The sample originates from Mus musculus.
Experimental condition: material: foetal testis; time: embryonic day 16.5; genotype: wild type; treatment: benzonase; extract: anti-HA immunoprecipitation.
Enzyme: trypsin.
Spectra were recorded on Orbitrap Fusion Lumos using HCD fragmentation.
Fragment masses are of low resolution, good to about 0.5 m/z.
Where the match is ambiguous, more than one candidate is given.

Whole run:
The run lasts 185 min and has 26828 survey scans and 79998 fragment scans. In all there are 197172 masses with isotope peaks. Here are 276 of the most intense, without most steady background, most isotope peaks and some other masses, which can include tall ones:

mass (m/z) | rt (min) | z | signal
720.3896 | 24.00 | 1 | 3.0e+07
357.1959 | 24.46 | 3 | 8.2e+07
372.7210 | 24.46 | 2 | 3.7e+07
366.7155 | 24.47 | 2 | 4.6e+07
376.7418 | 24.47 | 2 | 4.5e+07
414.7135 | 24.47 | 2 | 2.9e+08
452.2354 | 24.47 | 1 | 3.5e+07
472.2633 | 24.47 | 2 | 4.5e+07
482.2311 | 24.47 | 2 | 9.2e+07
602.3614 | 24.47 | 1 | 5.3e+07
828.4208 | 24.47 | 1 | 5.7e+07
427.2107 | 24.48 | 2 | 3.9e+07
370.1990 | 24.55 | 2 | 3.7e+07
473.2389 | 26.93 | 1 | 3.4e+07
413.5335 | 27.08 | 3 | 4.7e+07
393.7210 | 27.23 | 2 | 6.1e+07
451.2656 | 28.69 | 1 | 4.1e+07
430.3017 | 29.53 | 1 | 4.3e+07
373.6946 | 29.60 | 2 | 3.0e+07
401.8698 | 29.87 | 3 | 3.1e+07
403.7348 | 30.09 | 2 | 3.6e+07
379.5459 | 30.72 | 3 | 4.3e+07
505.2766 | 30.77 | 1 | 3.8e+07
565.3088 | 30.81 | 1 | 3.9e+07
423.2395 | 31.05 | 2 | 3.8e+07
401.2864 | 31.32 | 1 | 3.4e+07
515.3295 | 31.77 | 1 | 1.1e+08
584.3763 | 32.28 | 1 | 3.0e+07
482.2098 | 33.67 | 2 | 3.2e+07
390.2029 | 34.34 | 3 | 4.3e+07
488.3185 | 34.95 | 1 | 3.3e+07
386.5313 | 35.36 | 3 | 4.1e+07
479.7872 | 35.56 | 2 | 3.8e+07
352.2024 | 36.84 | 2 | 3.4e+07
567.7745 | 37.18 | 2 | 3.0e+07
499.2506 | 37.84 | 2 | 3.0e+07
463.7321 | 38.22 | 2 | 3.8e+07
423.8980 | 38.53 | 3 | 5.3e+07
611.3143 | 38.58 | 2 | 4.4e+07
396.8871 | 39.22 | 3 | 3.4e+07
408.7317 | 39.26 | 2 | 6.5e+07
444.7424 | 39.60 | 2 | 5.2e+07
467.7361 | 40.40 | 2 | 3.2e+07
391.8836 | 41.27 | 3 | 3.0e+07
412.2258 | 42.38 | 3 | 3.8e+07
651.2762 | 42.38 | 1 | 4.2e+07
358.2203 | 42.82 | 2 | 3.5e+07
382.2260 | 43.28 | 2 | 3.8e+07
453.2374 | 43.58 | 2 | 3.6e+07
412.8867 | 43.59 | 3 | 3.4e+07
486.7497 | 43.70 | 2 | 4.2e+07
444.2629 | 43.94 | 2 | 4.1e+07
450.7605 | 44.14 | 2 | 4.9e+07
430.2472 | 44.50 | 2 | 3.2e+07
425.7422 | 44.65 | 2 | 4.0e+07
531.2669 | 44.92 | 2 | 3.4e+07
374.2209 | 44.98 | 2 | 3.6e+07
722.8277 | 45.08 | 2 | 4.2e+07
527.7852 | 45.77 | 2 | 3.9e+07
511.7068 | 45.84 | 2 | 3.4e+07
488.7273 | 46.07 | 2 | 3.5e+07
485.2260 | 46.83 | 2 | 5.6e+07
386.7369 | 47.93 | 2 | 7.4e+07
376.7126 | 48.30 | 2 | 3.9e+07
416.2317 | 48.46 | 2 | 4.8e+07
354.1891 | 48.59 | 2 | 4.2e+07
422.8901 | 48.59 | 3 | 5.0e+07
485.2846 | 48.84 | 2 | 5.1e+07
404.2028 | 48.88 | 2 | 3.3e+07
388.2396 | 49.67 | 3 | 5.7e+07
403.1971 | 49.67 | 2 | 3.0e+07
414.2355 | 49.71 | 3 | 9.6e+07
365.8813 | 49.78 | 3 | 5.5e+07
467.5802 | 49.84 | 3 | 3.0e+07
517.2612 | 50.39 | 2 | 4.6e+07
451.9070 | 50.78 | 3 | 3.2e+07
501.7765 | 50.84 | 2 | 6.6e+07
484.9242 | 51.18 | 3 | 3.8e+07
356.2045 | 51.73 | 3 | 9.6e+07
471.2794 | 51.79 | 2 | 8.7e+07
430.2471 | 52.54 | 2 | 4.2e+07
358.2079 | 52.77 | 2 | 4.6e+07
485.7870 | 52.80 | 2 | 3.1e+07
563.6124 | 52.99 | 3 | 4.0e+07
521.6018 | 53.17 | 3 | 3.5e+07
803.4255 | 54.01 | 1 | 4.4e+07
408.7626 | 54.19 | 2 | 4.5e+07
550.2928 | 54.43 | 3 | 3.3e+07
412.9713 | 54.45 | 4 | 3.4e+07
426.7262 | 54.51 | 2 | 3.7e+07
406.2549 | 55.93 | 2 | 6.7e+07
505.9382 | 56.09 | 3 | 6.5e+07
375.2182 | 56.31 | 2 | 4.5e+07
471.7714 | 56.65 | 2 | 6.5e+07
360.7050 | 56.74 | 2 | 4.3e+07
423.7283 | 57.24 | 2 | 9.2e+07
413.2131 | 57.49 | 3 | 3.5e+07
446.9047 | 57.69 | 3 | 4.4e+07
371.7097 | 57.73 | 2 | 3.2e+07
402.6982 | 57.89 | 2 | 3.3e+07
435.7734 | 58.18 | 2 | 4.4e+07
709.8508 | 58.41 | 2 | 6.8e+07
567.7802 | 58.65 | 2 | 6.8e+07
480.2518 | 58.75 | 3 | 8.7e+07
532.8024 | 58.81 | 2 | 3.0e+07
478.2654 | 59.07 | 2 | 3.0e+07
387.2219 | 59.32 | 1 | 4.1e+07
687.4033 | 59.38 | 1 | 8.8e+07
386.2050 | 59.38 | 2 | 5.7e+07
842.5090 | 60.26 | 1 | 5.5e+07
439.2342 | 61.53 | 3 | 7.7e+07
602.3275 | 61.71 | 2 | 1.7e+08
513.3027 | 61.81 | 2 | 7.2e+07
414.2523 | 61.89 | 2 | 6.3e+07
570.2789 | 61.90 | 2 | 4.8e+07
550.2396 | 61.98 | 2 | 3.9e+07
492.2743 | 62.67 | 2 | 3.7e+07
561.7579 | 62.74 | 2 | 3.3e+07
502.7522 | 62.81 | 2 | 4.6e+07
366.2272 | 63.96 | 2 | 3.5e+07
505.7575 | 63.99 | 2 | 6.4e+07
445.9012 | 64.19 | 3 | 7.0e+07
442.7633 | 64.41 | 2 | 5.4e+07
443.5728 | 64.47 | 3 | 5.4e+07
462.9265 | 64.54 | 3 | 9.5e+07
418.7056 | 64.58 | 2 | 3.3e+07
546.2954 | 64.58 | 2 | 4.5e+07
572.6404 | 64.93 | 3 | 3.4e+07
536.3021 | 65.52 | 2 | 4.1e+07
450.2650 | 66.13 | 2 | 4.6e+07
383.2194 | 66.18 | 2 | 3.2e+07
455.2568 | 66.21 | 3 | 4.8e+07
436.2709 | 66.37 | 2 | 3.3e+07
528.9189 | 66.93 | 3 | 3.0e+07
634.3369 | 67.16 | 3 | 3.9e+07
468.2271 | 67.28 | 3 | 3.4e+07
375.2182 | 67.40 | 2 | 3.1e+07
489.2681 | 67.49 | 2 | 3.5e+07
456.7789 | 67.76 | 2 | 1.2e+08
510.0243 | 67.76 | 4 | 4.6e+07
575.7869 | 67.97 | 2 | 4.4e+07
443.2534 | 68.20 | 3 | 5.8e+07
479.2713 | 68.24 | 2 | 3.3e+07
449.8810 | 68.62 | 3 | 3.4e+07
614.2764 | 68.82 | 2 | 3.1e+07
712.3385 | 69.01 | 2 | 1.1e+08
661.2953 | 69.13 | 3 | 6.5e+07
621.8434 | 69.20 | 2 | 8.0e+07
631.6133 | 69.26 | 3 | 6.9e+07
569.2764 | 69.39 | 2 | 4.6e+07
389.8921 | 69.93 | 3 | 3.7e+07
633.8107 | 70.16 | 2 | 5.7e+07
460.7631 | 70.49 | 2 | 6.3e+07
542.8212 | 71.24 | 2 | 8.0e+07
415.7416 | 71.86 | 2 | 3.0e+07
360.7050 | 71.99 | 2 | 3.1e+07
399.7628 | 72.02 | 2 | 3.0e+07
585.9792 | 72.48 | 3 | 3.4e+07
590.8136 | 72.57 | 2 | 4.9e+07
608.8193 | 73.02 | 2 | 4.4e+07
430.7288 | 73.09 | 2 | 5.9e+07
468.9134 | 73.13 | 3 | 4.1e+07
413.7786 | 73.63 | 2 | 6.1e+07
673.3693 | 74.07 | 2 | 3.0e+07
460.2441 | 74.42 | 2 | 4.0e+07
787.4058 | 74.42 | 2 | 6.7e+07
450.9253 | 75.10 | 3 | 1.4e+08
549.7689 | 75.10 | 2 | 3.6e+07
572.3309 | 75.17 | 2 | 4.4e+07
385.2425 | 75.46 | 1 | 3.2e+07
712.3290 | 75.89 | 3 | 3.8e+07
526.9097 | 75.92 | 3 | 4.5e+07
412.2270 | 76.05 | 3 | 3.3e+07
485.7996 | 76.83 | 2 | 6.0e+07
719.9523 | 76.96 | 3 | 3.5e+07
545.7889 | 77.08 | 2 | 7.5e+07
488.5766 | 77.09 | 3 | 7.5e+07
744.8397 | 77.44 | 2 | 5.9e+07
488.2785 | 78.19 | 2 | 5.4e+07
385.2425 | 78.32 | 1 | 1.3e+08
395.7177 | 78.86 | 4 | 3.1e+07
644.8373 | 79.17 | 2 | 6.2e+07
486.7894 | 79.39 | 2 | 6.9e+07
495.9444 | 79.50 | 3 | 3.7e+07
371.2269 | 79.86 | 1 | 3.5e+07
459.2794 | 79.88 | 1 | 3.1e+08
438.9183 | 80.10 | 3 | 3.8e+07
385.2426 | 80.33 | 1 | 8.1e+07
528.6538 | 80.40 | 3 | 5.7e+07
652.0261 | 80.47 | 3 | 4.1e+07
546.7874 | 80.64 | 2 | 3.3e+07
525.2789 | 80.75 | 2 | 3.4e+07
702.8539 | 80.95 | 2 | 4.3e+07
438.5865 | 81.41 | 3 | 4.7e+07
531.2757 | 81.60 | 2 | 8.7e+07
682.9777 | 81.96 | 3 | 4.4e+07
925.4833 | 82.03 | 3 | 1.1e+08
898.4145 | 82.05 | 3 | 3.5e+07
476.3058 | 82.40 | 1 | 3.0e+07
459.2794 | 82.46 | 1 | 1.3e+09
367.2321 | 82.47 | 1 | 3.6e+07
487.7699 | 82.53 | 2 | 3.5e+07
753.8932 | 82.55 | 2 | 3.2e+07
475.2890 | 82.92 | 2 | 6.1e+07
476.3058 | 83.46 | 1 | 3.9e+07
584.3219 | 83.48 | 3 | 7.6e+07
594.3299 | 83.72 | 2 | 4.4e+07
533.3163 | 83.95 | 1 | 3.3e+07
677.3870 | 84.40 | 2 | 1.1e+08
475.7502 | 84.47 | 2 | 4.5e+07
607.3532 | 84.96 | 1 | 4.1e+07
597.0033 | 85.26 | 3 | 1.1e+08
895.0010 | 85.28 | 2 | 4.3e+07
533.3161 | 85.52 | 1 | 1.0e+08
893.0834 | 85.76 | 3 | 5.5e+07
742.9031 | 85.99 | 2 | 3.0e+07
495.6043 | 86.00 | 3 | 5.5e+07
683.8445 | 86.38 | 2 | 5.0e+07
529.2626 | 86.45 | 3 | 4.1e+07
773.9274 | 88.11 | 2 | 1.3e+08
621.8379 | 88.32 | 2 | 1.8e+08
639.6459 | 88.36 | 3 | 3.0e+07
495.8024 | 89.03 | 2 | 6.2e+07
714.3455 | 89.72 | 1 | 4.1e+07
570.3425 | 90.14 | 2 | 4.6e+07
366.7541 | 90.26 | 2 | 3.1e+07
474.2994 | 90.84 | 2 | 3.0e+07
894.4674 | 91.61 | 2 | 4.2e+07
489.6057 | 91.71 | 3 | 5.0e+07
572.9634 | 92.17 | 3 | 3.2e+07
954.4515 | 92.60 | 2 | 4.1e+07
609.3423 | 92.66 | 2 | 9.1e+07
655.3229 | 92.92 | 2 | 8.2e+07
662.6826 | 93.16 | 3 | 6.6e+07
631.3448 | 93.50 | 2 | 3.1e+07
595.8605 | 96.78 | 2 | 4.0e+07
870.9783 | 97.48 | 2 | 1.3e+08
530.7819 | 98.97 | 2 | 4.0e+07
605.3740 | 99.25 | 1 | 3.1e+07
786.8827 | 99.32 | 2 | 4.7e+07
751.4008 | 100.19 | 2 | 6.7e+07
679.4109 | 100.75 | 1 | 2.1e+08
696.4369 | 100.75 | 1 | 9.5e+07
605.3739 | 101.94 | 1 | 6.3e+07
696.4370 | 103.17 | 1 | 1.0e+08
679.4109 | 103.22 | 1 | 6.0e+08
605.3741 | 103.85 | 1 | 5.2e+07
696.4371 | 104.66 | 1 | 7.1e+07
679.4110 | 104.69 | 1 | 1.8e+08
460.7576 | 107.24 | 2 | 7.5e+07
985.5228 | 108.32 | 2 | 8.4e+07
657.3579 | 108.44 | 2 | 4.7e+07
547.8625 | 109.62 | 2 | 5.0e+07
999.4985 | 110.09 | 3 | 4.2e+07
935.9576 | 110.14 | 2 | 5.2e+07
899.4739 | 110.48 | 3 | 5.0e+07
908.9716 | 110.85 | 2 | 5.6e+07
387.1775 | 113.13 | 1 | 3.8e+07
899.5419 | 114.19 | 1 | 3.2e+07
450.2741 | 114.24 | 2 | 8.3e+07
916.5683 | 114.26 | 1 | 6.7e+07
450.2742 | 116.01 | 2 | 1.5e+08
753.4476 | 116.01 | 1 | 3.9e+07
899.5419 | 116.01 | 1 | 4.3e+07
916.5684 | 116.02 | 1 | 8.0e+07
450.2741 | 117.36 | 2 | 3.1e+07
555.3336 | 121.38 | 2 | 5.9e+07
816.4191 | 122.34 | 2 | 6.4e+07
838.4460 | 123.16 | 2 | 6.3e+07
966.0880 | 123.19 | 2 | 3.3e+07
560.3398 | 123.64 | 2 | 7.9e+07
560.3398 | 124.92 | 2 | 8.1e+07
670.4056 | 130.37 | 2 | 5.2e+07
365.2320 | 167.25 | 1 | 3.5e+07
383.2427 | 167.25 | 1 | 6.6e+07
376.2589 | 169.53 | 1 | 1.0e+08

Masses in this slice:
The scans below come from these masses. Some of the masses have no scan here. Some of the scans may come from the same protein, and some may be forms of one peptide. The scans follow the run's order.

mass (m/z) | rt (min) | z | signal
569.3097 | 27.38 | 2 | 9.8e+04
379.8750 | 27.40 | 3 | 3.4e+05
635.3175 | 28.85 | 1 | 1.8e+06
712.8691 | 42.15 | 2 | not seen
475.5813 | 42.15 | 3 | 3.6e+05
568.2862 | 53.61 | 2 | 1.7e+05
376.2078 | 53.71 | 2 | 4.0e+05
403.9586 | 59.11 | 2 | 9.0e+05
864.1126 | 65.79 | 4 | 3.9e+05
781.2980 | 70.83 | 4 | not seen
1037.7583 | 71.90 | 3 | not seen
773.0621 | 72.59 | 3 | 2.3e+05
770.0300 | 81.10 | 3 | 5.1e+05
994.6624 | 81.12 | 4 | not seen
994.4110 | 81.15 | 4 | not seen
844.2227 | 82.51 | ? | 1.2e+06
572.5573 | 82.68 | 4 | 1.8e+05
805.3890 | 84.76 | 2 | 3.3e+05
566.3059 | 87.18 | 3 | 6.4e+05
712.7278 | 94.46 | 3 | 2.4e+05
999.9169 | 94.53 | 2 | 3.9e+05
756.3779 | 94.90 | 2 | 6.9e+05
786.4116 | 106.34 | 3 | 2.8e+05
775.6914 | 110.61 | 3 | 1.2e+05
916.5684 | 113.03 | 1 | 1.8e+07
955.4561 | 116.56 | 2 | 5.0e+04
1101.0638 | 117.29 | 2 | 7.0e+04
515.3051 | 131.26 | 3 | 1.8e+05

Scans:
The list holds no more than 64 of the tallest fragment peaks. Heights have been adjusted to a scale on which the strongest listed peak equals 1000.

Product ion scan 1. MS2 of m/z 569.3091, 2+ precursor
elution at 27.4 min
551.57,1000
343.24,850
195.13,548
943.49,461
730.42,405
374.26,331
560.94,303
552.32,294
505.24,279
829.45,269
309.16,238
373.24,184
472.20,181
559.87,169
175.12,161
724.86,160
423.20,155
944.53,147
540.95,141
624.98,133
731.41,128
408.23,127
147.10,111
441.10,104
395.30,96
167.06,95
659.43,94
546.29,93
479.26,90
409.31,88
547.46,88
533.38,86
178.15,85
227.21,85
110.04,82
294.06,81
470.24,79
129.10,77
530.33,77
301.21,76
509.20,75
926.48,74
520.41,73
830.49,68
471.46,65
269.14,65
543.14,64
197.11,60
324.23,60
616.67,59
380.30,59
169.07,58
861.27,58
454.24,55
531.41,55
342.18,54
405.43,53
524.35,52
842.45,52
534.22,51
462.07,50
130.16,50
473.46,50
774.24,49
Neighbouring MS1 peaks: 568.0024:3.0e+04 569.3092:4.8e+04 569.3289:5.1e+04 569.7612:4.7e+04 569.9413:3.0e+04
Best hit: GHNVAEVQKR - 0.99
Fragment ions:
m/z 175.12: y1
m/z 530.33: y4
m/z 659.43: y5
m/z 730.42: y6
m/z 829.45: y7
m/z 943.49: y8
m/z 472.20: y8^2
m/z 540.95: y9^2
m/z 195.13: b2
m/z 309.16: b3
m/z 408.23: b4
m/z 479.26: b5
m/z 926.48: y8-NH3
m/z 167.06: a2
m/z 380.30: a4
m/z 110.04: immonium H
m/z 731.41: y6 M+1
m/z 830.49: y7 M+1
m/z 944.53: y8 M+1

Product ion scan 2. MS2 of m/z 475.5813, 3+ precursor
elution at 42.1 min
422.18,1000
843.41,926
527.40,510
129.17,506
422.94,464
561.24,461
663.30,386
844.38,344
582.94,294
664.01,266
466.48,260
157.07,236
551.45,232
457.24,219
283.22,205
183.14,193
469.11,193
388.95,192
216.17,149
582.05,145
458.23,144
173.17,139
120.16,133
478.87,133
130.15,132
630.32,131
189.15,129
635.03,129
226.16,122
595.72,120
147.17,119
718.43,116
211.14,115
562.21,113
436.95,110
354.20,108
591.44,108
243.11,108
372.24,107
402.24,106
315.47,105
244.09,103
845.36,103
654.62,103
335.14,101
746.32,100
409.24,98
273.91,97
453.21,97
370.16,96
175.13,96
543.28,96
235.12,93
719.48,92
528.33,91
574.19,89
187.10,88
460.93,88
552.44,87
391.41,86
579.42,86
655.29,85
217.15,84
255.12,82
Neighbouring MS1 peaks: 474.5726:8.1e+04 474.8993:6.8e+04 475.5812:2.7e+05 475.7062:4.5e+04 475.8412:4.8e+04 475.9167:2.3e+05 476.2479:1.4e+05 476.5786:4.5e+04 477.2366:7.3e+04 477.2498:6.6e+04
Best hit: VGSQPLPGKPEC(+57.02)R - 0.99
Fragment ions:
m/z 175.13: y1
m/z 335.14: y2
m/z 561.24: y4
m/z 746.32: y6
m/z 843.41: y7
m/z 422.18: y7^2
m/z 478.87: y8^2
m/z 527.40: y9^2
m/z 591.44: y10^2
m/z 635.03: y11^2
m/z 663.30: y12^2
m/z 157.07: b2
m/z 372.24: b4
m/z 354.20: b4-H2O
m/z 129.17: a2
m/z 562.21: y4 M+1
m/z 844.38: y7 M+1

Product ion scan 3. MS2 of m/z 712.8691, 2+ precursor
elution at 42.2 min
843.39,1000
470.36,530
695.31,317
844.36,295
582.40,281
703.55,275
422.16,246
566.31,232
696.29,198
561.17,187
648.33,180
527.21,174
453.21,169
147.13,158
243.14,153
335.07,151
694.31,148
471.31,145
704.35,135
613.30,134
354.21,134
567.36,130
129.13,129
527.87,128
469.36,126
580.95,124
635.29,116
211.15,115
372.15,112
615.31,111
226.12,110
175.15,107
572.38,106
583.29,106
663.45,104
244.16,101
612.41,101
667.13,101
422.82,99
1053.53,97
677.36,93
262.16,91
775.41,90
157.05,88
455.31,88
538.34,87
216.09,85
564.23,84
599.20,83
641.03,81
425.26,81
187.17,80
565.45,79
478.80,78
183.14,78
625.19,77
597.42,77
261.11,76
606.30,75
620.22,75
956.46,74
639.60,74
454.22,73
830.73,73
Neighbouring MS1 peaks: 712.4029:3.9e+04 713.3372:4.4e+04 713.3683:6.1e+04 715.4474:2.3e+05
The same neutral mass as scan 2, at another charge and at about the same time. Shared peaks include that scan's y1, y2, y4, y7, y7^2, y8^2, y9^2 and y12^2.
Best hit: VGSQPLPGKPEC(+57.02)R - 0.99
Fragment ions:
m/z 175.15: y1
m/z 335.07: y2
m/z 561.17: y4
m/z 843.39: y7
m/z 422.16: y7^2
m/z 956.46: y8
m/z 478.80: y8^2
m/z 1053.53: y9
m/z 527.21: y9^2
m/z 663.45: y12^2
m/z 157.05: b2
m/z 372.15: b4
m/z 469.36: b5
m/z 582.40: b6
m/z 226.12: b3-H2O
m/z 354.21: b4-H2O
m/z 564.23: b6-H2O
m/z 129.13: a2
m/z 216.09: a3
m/z 583.29: b6 M+1
m/z 844.36: y7 M+1

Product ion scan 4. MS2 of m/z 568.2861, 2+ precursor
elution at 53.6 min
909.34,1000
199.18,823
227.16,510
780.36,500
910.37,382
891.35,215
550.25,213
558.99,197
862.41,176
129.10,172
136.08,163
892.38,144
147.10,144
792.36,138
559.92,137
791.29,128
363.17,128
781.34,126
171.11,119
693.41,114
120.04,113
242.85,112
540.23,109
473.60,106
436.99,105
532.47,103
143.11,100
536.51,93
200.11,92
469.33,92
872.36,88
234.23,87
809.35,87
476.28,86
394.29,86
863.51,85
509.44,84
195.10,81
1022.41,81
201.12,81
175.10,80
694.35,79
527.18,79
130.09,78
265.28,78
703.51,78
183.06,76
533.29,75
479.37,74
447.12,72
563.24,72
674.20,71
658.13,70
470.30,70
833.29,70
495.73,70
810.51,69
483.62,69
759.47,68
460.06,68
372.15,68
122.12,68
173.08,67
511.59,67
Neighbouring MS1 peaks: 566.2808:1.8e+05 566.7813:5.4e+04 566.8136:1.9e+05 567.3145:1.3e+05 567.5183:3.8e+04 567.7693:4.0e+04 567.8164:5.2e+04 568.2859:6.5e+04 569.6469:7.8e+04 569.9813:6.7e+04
Best hit: ILESC(+57.02)GIESK - 0.99
Fragment ions:
m/z 147.10: y1
m/z 234.23: y2
m/z 363.17: y3
m/z 476.28: y4
m/z 693.41: y6
m/z 780.36: y7
m/z 909.34: y8
m/z 1022.41: y9
m/z 227.16: b2
m/z 129.10: y1-H2O
m/z 891.35: y8-H2O
m/z 199.18: a2
m/z 781.34: y7 M+1
m/z 910.37: y8 M+1

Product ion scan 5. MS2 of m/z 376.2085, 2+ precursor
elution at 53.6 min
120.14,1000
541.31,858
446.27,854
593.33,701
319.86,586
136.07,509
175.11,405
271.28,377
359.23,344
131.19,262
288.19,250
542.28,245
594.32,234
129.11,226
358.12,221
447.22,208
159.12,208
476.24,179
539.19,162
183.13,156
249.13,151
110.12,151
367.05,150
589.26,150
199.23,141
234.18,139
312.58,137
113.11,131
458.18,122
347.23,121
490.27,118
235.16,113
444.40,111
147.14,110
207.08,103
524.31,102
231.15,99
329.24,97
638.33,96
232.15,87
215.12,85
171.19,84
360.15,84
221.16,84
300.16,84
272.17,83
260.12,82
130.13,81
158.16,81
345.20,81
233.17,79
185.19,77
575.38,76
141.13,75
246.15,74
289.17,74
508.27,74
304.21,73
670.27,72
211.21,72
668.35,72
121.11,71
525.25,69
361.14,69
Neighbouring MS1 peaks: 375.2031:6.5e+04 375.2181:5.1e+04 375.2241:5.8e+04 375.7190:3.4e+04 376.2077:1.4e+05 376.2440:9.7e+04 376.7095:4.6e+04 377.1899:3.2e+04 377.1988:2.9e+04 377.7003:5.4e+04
Best hit: GTFSALR - 0.99
Fragment ions:
m/z 175.11: y1
m/z 288.19: y2
m/z 359.23: y3
m/z 446.27: y4
m/z 593.33: y5
m/z 159.12: b2
m/z 575.38: y5-H2O
m/z 141.13: b2-H2O
m/z 120.14: immonium F
m/z 360.15: y3 M+1
m/z 447.22: y4 M+1
m/z 594.32: y5 M+1

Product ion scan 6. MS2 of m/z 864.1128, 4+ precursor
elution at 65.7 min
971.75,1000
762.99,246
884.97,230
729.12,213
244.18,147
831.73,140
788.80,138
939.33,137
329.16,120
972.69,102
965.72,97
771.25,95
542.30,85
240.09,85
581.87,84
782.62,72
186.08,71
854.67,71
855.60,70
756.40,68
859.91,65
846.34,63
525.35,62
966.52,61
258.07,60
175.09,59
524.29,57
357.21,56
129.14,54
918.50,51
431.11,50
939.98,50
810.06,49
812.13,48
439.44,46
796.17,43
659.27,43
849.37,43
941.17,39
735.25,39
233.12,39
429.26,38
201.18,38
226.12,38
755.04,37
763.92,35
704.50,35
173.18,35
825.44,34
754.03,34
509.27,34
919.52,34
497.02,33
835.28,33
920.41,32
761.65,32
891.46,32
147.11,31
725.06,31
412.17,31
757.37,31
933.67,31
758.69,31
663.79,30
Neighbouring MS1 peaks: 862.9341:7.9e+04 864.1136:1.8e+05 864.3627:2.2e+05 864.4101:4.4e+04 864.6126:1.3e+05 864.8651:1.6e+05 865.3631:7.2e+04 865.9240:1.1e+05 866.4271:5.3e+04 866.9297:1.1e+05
Best hit: LSGVGQPYC(+57.02)EC(+57.02)NSGFTGDSC(+57.02)DREISC(+57.02)RGER - 0.99
Fragment ions:
m/z 175.09: y1
m/z 581.87: y9^2
m/z 762.99: y12^2
m/z 831.73: y21^3
m/z 884.97: y22^3
m/z 939.33: y23^3
m/z 971.75: y24^3
m/z 201.18: b2
m/z 258.07: b3
m/z 357.21: b4
m/z 542.30: b6
m/z 659.27: y5-H2O
m/z 729.12: y19-H2O^3
m/z 240.09: b3-H2O
m/z 524.29: b6-H2O
m/z 173.18: a2
m/z 329.16: a4
m/z 965.72: b18^2 or y24-H2O^3

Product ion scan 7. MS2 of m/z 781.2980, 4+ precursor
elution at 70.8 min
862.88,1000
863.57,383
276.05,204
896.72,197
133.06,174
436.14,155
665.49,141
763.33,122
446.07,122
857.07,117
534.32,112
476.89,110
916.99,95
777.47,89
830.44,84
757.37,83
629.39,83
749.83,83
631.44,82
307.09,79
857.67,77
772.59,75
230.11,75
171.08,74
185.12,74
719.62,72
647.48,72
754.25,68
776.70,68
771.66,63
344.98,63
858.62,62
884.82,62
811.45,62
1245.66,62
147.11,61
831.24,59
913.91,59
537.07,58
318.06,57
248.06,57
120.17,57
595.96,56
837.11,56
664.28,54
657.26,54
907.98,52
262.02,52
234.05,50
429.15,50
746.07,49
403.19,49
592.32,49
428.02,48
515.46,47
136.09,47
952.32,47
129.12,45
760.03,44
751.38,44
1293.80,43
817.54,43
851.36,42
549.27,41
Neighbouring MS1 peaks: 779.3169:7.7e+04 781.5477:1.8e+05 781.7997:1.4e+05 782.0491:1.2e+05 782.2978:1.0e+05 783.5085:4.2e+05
Best hit: C(+57.02)DC(+57.02)TPGYIGEHC(+57.02)DIDFDDC(+57.02)QDNKC(+57.02)K - 0.99
Fragment ions:
m/z 147.11: y1
m/z 307.09: y2
m/z 549.27: y4
m/z 664.28: y5
m/z 952.32: y7
m/z 476.89: y7^2
m/z 534.32: y8^2
m/z 665.49: y10^2
m/z 916.99: y14^2
m/z 757.37: y18^3
m/z 830.44: y20^3
m/z 1293.80: y21^2
m/z 862.88: y21^3
m/z 896.72: y22^3
m/z 276.05: b2
m/z 436.14: b3
m/z 537.07: b4
m/z 129.12: y1-H2O
m/z 133.06: a1
m/z 248.06: a2
m/z 857.07: y21-H2O^3 or y21-NH3^3
m/z 120.17: immonium F
m/z 136.09: immonium Y

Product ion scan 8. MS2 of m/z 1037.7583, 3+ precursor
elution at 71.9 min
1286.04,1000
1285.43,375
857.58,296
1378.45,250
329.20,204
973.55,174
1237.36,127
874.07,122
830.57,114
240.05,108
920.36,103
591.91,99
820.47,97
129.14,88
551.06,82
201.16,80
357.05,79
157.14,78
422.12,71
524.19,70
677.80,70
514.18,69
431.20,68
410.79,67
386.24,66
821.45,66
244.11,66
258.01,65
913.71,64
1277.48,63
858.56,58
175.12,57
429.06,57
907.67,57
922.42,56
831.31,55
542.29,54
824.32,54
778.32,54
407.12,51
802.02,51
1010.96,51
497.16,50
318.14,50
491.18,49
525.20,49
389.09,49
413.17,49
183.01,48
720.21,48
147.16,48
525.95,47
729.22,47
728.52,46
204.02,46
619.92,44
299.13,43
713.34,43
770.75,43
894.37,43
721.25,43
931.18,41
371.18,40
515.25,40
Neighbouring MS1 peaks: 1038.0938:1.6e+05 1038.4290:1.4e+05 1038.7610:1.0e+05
Compared with scan 6, this peptide measures about 342.17 Da lighter. The peaks in common include scan 6's b2, b3, b6 and y1. Moved by the same mass, divided by the ion's charge: scan 6's y9^2 to 410.79 (y6^2 here), y12^2 to 591.91 (y9^2 here), y24^3 to 857.58 (y21^3 here).
Best hit: LSGVGQPYC(+57.02)EC(+57.02)NSGFTGDSC(+57.02)DREISC(+57.02)R - 0.99
Fragment ions:
m/z 175.12: y1
m/z 422.12: y3
m/z 820.47: y6
m/z 410.79: y6^2
m/z 591.91: y9^2
m/z 677.80: y11^2
m/z 802.02: y13^2
m/z 830.57: y14^2
m/z 874.07: y15^2
m/z 1010.96: y17^2
m/z 1237.36: y20^2
m/z 1285.43: y21^2
m/z 857.58: y21^3
m/z 1378.45: y23^2
m/z 201.16: b2
m/z 258.01: b3
m/z 542.29: b6
m/z 157.14: y1-H2O
m/z 318.14: y2-NH3
m/z 183.01: b2-H2O
m/z 240.05: b3-H2O
m/z 524.19: b6-H2O
m/z 329.20: a4
m/z 821.45: y6 M+1

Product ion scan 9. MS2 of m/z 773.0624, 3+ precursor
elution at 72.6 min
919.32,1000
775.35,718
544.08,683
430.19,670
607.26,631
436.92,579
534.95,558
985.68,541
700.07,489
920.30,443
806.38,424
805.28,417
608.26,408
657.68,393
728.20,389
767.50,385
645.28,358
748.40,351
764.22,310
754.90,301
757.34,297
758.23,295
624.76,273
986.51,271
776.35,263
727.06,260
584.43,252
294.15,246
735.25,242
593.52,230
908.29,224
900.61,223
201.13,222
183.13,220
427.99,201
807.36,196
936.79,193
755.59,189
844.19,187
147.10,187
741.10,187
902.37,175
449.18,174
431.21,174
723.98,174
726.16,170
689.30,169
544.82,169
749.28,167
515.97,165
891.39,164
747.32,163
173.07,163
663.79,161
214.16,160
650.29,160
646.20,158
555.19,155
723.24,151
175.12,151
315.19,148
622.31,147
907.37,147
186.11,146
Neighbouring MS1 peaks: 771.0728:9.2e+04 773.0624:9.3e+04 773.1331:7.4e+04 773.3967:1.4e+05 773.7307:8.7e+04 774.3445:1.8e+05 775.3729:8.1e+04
Best hit: YLRPSASPITVNVNC(+57.02)TNPGTR - 0.99
Fragment ions:
m/z 175.12: y1
m/z 430.19: y4
m/z 645.28: y6
m/z 805.28: y7
m/z 919.32: y8
m/z 723.24: y13^2
m/z 775.35: b7
m/z 436.92: b8^2
m/z 593.52: b11^2
m/z 650.29: b12^2
m/z 700.07: b13^2
m/z 902.37: y8-NH3
m/z 584.43: b11-H2O^2
m/z 747.32: a7
m/z 544.08: b10^2 or y5
m/z 757.34: b7-H2O or b14^2
m/z 431.21: y4 M+1
m/z 646.20: y6 M+1
m/z 776.35: b7 M+1
m/z 920.30: y8 M+1

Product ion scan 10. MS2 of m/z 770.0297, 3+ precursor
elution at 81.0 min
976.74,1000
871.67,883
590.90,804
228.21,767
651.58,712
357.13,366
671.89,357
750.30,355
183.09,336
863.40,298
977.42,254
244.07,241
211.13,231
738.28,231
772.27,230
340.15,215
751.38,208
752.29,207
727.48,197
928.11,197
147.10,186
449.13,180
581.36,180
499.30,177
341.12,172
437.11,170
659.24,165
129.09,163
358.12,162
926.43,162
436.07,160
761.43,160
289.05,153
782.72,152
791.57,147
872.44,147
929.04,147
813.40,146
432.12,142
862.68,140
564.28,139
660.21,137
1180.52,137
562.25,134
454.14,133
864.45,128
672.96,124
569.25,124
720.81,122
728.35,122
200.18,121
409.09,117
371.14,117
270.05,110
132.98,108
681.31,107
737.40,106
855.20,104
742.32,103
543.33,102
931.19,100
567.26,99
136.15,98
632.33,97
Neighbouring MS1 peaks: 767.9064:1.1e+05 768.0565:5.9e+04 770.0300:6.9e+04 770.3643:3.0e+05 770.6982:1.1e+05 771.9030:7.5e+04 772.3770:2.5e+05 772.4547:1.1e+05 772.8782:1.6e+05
Best hit: INEPIC(+57.02)QC(+57.02)LPGYLGEKC(+57.02)EK - 0.99
Fragment ions:
m/z 147.10: y1
m/z 564.28: y4
m/z 750.30: y6
m/z 863.40: y7
m/z 1180.52: y10
m/z 590.90: y10^2
m/z 727.48: y12^2
m/z 791.57: y13^2
m/z 871.67: y14^2
m/z 976.74: y16^2
m/z 651.58: y16^3
m/z 228.21: b2
m/z 357.13: b3
m/z 454.14: b4
m/z 567.26: b5
m/z 129.09: y1-H2O
m/z 211.13: b2-NH3
m/z 340.15: b3-NH3
m/z 200.18: a2
m/z 432.12: y11^3 or y7^2
m/z 928.11: y15^2 or b16-H2O^2
m/z 136.15: immonium Y
m/z 751.38: y6 M+1
m/z 864.45: y7 M+1

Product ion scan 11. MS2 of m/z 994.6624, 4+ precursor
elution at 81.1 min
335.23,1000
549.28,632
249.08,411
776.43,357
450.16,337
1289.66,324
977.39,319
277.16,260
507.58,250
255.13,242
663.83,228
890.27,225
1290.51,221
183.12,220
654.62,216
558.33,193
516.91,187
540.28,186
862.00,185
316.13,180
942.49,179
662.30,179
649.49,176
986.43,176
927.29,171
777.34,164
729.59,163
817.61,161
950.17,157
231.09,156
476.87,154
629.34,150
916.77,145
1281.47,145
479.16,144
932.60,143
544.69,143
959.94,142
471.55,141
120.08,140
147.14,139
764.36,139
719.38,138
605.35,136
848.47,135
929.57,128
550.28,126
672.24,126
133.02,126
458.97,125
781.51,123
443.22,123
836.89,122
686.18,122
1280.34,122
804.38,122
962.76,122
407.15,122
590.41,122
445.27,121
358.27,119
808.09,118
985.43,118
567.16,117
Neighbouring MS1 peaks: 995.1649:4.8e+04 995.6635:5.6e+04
Best hit: EFVC(+57.02)SGHQSFM(+15.99)APSC(+57.02)SVLHC(+57.02)PAAC(+57.02)TC(+57.02)SNNIVDC(+57.02)R isolated at M+1 - 0.90
Fragment ions:
m/z 335.23: y2
m/z 450.16: y3
m/z 549.28: y4
m/z 662.30: y5
m/z 776.43: y6
m/z 890.27: y7
m/z 977.39: y8
m/z 1289.66: y22^2
m/z 277.16: b2
m/z 516.91: b9^2
m/z 590.41: b10^2
m/z 663.83: b11^2
m/z 358.27: b3-H2O
m/z 249.08: a2
m/z 120.08: immonium F
m/z 550.28: y4 M+1
m/z 777.34: y6 M+1

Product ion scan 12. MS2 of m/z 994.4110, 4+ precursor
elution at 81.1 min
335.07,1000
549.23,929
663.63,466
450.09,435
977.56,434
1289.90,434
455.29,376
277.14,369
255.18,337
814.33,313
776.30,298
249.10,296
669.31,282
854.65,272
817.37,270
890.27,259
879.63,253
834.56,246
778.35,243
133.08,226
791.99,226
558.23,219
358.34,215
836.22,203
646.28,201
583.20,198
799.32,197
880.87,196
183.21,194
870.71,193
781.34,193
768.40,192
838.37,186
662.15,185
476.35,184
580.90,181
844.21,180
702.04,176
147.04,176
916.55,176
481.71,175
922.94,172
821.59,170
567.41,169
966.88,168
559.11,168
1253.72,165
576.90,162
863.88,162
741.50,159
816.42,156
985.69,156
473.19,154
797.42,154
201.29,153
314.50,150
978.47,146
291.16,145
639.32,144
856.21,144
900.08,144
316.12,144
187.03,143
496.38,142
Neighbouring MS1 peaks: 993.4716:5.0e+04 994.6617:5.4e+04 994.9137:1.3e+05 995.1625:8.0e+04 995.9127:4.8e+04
Best hit: EFVC(+57.02)SGHQSFM(+15.99)APSC(+57.02)SVLHC(+57.02)PAAC(+57.02)TC(+57.02)SNNIVDC(+57.02)R - 0.90
Fragment ions:
m/z 335.07: y2
m/z 450.09: y3
m/z 549.23: y4
m/z 776.30: y6
m/z 890.27: y7
m/z 977.56: y8
m/z 1289.90: y22^2
m/z 277.14: b2
m/z 817.37: b7
m/z 473.19: b8^2
m/z 663.63: b11^2
m/z 1253.72: b22^2
m/z 836.22: b22^3
m/z 799.32: b7-H2O
m/z 249.10: a2
m/z 662.15: y5 or b6-H2O
m/z 978.47: y8 M+1

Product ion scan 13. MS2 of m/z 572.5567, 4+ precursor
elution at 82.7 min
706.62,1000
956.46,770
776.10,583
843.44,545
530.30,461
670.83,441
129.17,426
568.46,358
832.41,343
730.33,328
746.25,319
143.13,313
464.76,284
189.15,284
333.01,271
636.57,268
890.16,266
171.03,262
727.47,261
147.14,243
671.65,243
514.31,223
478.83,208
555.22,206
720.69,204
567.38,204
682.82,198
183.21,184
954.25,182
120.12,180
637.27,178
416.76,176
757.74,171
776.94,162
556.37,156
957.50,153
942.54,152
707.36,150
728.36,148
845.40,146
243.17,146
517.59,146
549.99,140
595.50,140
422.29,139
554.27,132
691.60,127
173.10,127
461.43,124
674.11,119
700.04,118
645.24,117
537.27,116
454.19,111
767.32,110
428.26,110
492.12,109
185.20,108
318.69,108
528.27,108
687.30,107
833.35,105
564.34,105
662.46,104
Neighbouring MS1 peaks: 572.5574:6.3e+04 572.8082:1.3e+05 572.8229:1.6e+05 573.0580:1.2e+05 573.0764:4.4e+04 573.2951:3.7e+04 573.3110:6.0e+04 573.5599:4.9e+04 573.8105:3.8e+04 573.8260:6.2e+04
Best hit: VAPLKDLPINDEHVTAGPSWK - 0.99
Fragment ions:
m/z 147.14: y1
m/z 333.01: y2
m/z 645.24: y6
m/z 746.25: y7
m/z 845.40: y8
m/z 670.83: y12^2
m/z 727.47: y13^2
m/z 776.10: y14^2
m/z 832.41: y15^2
m/z 890.16: y16^2
m/z 954.25: y17^2
m/z 706.62: y19^3
m/z 730.33: y20^3
m/z 171.03: b2
m/z 143.13: a2

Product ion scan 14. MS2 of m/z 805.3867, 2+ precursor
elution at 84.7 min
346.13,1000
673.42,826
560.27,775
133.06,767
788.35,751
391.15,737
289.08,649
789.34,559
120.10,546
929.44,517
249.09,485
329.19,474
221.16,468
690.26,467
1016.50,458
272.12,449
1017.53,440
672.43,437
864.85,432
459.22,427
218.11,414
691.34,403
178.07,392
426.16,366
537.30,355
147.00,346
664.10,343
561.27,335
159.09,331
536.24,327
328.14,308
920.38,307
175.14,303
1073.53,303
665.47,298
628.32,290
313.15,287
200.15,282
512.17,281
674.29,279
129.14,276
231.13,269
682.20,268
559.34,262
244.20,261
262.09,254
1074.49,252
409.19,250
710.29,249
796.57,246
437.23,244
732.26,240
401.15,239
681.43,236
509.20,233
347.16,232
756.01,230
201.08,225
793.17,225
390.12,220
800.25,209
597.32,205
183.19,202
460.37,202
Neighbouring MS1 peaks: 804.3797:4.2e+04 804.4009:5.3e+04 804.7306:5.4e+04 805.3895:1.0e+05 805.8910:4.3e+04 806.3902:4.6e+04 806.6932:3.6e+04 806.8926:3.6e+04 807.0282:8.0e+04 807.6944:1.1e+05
Best hit: FTC(+57.02)QGPMDITIQAK - 0.99
Fragment ions:
m/z 147.00: y1
m/z 218.11: y2
m/z 346.13: y3
m/z 459.22: y4
m/z 560.27: y5
m/z 673.42: y6
m/z 788.35: y7
m/z 1016.50: y9
m/z 1073.53: y10
m/z 681.43: y12^2
m/z 249.09: b2
m/z 409.19: b3
m/z 129.14: y1-H2O
m/z 200.15: y2-H2O
m/z 328.14: y3-H2O
m/z 231.13: b2-H2O
m/z 391.15: b3-H2O
m/z 221.16: a2
m/z 509.20: a4
m/z 537.30: y10^2 or b4
m/z 796.57: precursor-H2O^2
m/z 561.27: y5 M+1
m/z 1074.49: y10 M+1

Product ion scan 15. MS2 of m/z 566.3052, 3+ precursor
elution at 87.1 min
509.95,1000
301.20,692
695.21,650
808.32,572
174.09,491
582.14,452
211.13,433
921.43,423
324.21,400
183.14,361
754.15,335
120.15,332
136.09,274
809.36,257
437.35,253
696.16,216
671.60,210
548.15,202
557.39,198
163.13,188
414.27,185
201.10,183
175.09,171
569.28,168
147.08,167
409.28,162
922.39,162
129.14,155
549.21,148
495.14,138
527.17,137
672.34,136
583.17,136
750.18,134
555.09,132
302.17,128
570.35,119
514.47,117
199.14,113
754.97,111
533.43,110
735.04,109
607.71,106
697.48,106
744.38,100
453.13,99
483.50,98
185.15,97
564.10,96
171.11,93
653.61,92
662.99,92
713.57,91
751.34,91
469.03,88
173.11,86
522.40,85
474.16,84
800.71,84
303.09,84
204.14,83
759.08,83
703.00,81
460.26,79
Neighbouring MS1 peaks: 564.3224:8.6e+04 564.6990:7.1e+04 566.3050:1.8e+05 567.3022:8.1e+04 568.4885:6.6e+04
Best hit: VPANPEALLLMASSQR - 0.90
Fragment ions:
m/z 548.15: y5
m/z 460.26: y4-NH3
m/z 453.13: y8^2 or b9^2
m/z 509.95: y9^2 or b10^2

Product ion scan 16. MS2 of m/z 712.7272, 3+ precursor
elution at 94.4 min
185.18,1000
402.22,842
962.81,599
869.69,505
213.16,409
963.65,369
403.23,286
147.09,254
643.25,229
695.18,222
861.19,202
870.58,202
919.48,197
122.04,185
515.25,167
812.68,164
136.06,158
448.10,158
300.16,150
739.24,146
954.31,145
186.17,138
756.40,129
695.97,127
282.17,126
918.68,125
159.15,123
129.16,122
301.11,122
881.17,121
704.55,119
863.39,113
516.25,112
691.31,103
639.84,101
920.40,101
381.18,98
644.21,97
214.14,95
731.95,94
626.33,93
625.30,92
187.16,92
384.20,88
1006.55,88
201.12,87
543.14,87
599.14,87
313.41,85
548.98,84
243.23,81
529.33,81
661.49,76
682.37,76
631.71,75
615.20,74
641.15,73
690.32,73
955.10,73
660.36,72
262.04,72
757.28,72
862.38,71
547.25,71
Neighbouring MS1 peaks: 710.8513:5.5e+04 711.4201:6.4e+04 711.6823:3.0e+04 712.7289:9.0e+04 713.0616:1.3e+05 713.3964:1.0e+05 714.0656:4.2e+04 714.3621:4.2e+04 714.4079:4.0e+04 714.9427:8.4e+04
Best hit: LVSVNFVNKESYLQIPSAK - 0.99
Fragment ions:
m/z 147.09: y1
m/z 402.22: y4
m/z 515.25: y5
m/z 643.25: y6
m/z 756.40: y7
m/z 919.48: y8
m/z 1006.55: y9
m/z 812.68: y14^2
m/z 869.69: y15^2
m/z 962.81: y17^2
m/z 213.16: b2
m/z 300.16: b3
m/z 660.36: b6
m/z 691.31: b12^2
m/z 201.12: y2-NH3
m/z 384.20: y4-H2O
m/z 625.30: y6-H2O
m/z 626.33: y6-NH3
m/z 282.17: b3-H2O
m/z 381.18: b4-H2O
m/z 185.18: a2
m/z 136.06: immonium Y
m/z 403.23: y4 M+1
m/z 644.21: y6 M+1
m/z 757.28: y7 M+1
m/z 920.40: y8 M+1

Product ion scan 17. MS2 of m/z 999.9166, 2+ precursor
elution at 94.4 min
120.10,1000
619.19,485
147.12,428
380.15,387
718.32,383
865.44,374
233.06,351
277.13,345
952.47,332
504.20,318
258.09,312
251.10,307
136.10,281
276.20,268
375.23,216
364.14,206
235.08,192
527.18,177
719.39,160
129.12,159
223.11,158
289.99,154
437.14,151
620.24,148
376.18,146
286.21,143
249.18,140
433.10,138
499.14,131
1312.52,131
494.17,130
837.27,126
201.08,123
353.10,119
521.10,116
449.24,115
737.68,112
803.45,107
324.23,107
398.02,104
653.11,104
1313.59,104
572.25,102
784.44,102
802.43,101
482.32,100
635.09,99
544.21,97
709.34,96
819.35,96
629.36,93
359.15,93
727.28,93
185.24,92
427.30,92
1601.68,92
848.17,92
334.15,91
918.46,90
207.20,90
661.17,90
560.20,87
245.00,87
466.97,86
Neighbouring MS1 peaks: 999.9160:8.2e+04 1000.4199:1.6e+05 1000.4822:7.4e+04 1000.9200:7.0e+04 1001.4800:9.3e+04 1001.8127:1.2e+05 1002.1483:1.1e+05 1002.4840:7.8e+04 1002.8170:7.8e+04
Best hit: YSFEC(+57.02)TDGSSFVDEVEK - 0.99
Fragment ions:
m/z 147.12: y1
m/z 276.20: y2
m/z 375.23: y3
m/z 504.20: y4
m/z 619.19: y5
m/z 718.32: y6
m/z 865.44: y7
m/z 952.47: y8
m/z 1312.52: y12
m/z 1601.68: y14
m/z 918.46: y16^2
m/z 251.10: b2
m/z 527.18: b4
m/z 129.12: y1-H2O
m/z 233.06: b2-H2O
m/z 380.15: b3-H2O
m/z 223.11: a2
m/z 499.14: a4
m/z 120.10: immonium F
m/z 620.24: y5 M+1
m/z 719.39: y6 M+1
m/z 1313.59: y12 M+1

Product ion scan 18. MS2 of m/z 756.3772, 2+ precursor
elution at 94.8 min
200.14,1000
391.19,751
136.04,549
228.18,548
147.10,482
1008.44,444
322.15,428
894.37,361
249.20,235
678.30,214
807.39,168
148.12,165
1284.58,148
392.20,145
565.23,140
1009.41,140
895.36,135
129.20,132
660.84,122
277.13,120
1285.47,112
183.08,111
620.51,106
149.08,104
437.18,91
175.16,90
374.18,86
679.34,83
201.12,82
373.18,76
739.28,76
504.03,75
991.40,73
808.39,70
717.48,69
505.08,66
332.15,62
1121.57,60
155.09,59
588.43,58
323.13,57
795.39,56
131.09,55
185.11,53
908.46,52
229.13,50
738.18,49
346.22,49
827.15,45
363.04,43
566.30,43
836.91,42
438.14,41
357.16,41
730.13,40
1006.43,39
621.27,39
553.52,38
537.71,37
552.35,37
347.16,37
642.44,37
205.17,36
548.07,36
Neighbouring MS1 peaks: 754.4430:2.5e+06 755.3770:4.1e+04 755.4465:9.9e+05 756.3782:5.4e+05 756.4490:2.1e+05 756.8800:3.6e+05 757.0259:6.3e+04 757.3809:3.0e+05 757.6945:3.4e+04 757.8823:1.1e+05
Best hit: NLYINSELQDFR - 0.99
Fragment ions:
m/z 175.16: y1
m/z 322.15: y2
m/z 437.18: y3
m/z 565.23: y4
m/z 678.30: y5
m/z 807.39: y6
m/z 894.37: y7
m/z 1008.44: y8
m/z 1121.57: y9
m/z 1284.58: y10
m/z 228.18: b2
m/z 391.19: b3
m/z 991.40: y8-NH3
m/z 373.18: b3-H2O
m/z 374.18: b3-NH3
m/z 200.14: a2
m/z 363.04: a3
m/z 136.04: immonium Y
m/z 392.20: b3 M+1
m/z 566.30: y4 M+1
m/z 679.34: y5 M+1
m/z 808.39: y6 M+1
m/z 895.36: y7 M+1
m/z 1009.41: y8 M+1
m/z 1285.47: y10 M+1

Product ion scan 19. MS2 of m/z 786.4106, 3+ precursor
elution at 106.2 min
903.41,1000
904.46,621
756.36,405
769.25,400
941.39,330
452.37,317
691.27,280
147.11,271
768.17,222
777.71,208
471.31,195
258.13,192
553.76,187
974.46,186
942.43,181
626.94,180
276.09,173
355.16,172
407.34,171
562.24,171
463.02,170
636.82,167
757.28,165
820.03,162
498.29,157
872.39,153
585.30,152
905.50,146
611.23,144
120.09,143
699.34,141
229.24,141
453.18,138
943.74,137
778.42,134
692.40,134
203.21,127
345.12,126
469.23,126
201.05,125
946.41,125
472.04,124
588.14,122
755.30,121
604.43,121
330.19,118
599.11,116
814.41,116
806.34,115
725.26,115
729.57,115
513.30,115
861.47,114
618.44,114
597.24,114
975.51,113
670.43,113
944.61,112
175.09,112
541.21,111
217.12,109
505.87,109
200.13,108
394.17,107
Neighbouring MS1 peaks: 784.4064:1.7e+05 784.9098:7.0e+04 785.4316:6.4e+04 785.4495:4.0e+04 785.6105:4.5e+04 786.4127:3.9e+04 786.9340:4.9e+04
Best hit: RLDLSNNQISELAPDAFQGLR - 0.99
Fragment ions:
m/z 175.09: y1
m/z 345.12: y3
m/z 691.27: y6
m/z 806.34: y7
m/z 903.41: y8
m/z 452.37: y8^2
m/z 974.46: y9
m/z 498.29: b4
m/z 585.30: b5
m/z 699.34: b6
m/z 407.34: b7^2
m/z 941.39: b8
m/z 471.31: b8^2
m/z 626.94: b11-H2O^2
m/z 120.09: immonium F
m/z 904.46: y8 M+1
m/z 942.43: b8 M+1
m/z 975.51: y9 M+1

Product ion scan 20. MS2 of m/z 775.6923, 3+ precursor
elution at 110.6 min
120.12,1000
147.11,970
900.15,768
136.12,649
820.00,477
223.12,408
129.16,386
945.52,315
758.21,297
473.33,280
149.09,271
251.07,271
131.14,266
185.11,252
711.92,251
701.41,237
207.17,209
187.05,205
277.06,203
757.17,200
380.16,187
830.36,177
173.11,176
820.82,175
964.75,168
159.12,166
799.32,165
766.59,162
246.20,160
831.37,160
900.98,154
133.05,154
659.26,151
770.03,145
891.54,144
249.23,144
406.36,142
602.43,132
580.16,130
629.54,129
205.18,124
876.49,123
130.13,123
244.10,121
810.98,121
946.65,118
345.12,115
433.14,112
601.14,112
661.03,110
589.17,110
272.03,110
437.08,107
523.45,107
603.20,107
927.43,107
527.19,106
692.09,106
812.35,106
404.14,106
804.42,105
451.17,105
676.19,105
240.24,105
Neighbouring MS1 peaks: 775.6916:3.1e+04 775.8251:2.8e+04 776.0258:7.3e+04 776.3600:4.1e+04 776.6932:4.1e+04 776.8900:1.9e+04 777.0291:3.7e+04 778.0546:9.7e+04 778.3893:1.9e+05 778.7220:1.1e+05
Compared with scan 17, the neutral mass is about 326.24 Da heavier. Shared peaks include that scan's b2, b4 and y1. Shifted by that mass: that scan's y2 to 602.43 (y5 here), y3 to 701.41 (y6 here), y4 to 830.36 (y7 here), y5 to 945.52 (y8 here).
Best hit: YSFEC(+57.02)TDGSSFVDEVEKVVK - 0.99
Fragment ions:
m/z 147.11: y1
m/z 246.20: y2
m/z 345.12: y3
m/z 173.11: y3^2
m/z 473.33: y4
m/z 602.43: y5
m/z 701.41: y6
m/z 830.36: y7
m/z 945.52: y8
m/z 711.92: y13^2
m/z 820.00: y15^2
m/z 900.15: y16^2
m/z 964.75: y17^2
m/z 251.07: b2
m/z 527.19: b4
m/z 129.16: y1-H2O
m/z 380.16: b3-H2O
m/z 223.12: a2
m/z 659.26: a5
m/z 120.12: immonium F
m/z 136.12: immonium Y
m/z 946.65: y8 M+1

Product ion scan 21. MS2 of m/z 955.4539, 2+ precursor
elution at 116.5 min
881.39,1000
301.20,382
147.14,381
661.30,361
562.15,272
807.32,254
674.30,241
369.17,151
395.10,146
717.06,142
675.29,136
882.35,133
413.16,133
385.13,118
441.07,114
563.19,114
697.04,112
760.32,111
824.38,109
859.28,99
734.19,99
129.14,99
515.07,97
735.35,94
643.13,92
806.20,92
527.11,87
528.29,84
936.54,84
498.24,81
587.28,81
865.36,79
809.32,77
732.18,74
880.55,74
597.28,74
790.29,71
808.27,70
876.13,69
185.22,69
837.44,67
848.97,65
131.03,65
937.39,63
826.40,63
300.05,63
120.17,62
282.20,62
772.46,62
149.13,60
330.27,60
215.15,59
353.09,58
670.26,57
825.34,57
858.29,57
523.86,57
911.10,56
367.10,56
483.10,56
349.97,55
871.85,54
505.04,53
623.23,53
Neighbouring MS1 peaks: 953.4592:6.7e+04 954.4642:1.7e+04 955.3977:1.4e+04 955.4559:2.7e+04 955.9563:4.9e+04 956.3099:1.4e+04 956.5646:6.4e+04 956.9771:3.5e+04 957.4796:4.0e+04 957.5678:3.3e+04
Best hit: (-17.03)-QSTLNFDSPLYVGGM(+15.99)PGK - 0.99
Fragment ions:
m/z 147.14: y1
m/z 301.20: y3
m/z 562.15: y6
m/z 661.30: y7
m/z 824.38: y8
m/z 300.05: b3
m/z 413.16: b4
m/z 527.11: b5
m/z 674.30: b6
m/z 129.14: y1-H2O
m/z 807.32: y8-NH3
m/z 282.20: b3-H2O
m/z 395.10: b4-H2O
m/z 858.29: b8-H2O
m/z 859.28: b8-NH3
m/z 385.13: a4
m/z 120.17: immonium F
m/z 563.19: y6 M+1
m/z 675.29: b6 M+1
m/z 808.27: y8-NH3 M+1
m/z 825.34: y8 M+1

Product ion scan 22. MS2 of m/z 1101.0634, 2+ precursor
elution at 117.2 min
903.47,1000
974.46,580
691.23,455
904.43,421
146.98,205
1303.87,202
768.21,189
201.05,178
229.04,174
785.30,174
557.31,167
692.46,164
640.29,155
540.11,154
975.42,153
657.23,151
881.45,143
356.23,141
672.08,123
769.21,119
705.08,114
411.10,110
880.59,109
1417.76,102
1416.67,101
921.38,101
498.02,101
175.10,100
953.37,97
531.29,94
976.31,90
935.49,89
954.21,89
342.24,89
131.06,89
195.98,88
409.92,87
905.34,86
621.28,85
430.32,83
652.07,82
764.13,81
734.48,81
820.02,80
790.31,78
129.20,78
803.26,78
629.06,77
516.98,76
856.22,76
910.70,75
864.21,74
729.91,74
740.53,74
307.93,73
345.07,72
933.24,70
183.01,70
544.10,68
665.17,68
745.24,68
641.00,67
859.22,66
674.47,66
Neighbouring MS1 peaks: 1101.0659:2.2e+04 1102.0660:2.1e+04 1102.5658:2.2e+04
Against scan 19, the neutral mass is about 156.10 Da lighter. Recurring here: that scan's y1, y3, y6, y8 and y9. Shifted by that mass: scan 19's b4 to 342.24 (b3 here), b8 to 785.30 (b7 here).
Best hit: LDLSNNQISELAPDAFQGLR - 0.99
Fragment ions:
m/z 175.10: y1
m/z 345.07: y3
m/z 691.23: y6
m/z 903.47: y8
m/z 974.46: y9
m/z 544.10: y10^2
m/z 1416.67: y13
m/z 229.04: b2
m/z 342.24: b3
m/z 657.23: b6
m/z 785.30: b7
m/z 921.38: y17-H2O^2
m/z 411.10: b4-H2O
m/z 640.29: b6-NH3
m/z 768.21: b7-NH3
m/z 881.45: b8-NH3
m/z 201.05: a2
m/z 769.21: b7-NH3 M+1
m/z 904.43: y8 M+1
m/z 975.42: y9 M+1
m/z 1417.76: y13 M+1

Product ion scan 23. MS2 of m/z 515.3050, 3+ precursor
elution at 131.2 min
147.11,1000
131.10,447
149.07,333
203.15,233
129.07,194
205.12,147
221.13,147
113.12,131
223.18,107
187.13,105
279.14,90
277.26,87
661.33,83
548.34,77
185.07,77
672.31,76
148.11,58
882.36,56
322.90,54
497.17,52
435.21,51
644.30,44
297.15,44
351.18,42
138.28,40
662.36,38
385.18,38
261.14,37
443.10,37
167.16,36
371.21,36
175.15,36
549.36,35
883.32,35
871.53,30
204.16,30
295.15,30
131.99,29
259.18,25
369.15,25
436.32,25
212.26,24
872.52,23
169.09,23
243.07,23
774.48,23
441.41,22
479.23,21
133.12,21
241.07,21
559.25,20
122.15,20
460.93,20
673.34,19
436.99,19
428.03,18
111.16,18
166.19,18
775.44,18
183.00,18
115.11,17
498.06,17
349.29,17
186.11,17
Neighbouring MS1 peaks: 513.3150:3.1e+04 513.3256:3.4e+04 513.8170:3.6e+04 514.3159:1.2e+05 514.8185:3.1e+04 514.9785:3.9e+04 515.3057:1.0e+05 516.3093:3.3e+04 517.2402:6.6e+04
Best hit: no confident match

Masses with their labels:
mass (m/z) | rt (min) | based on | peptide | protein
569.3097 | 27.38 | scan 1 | GHNVAEVQKR | Slit2
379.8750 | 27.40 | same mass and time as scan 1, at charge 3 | GHNVAEVQKR | Slit2
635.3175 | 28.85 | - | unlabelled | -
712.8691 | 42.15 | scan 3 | VGSQPLPGKPEC(+57.02)R | Ntpcr
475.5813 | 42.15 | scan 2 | VGSQPLPGKPEC(+57.02)R | Ntpcr
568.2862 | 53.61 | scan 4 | ILESC(+57.02)GIESK | Tcaf1
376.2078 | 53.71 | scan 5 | GTFSALR | Slit2
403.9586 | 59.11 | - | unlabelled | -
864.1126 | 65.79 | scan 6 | LSGVGQPYC(+57.02)EC(+57.02)NSGFTGDSC(+57.02)DREISC(+57.02)RGER | Slit2
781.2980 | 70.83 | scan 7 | C(+57.02)DC(+57.02)TPGYIGEHC(+57.02)DIDFDDC(+57.02)QDNKC(+57.02)K | Slit2
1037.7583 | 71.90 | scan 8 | LSGVGQPYC(+57.02)EC(+57.02)NSGFTGDSC(+57.02)DREISC(+57.02)R | Slit2
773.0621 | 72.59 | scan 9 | YLRPSASPITVNVNC(+57.02)TNPGTR | Tcaf1
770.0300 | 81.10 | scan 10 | INEPIC(+57.02)QC(+57.02)LPGYLGEKC(+57.02)EK | Slit2
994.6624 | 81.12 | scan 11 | EFVC(+57.02)SGHQSFM(+15.99)APSC(+57.02)SVLHC(+57.02)PAAC(+57.02)TC(+57.02)SNNIVDC(+57.02)R isolated at M+1 | Slit2
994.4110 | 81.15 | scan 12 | EFVC(+57.02)SGHQSFM(+15.99)APSC(+57.02)SVLHC(+57.02)PAAC(+57.02)TC(+57.02)SNNIVDC(+57.02)R | Slit2
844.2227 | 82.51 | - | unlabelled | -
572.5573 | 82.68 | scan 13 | VAPLKDLPINDEHVTAGPSWK | Ccna2
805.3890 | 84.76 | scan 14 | FTC(+57.02)QGPMDITIQAK | a variant or close relative of Slit2
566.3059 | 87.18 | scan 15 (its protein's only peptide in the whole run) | VPANPEALLLMASSQR | Arhgap22 (rests on one peptide)
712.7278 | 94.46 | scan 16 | LVSVNFVNKESYLQIPSAK | Slit2
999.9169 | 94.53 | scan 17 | YSFEC(+57.02)TDGSSFVDEVEK | Slit2
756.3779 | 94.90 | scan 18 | NLYINSELQDFR | Slit2
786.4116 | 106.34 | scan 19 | RLDLSNNQISELAPDAFQGLR | Slit2
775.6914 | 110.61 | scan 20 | YSFEC(+57.02)TDGSSFVDEVEKVVK | Slit2
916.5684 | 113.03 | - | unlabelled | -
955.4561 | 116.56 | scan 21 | (-17.03)-QSTLNFDSPLYVGGM(+15.99)PGK | Slit2
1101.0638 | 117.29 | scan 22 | LDLSNNQISELAPDAFQGLR | Slit2
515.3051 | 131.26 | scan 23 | unlabelled | -

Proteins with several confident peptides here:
- Scans 1, 5, 6, 7, 8, 10, 11, 12, 14, 16, 17, 18, 19, 20, 21 and 22: 15 peptides of Slit homolog 2 protein (Slit2, Q9R1B9) or of its close relatives.
- Scans 4 and 9: 2 peptides of TRPM8 channel-associated factor 1 (Tcaf1, Q8BNE1). These scans cover residues 104-113 and 521-541 of its 924 residues.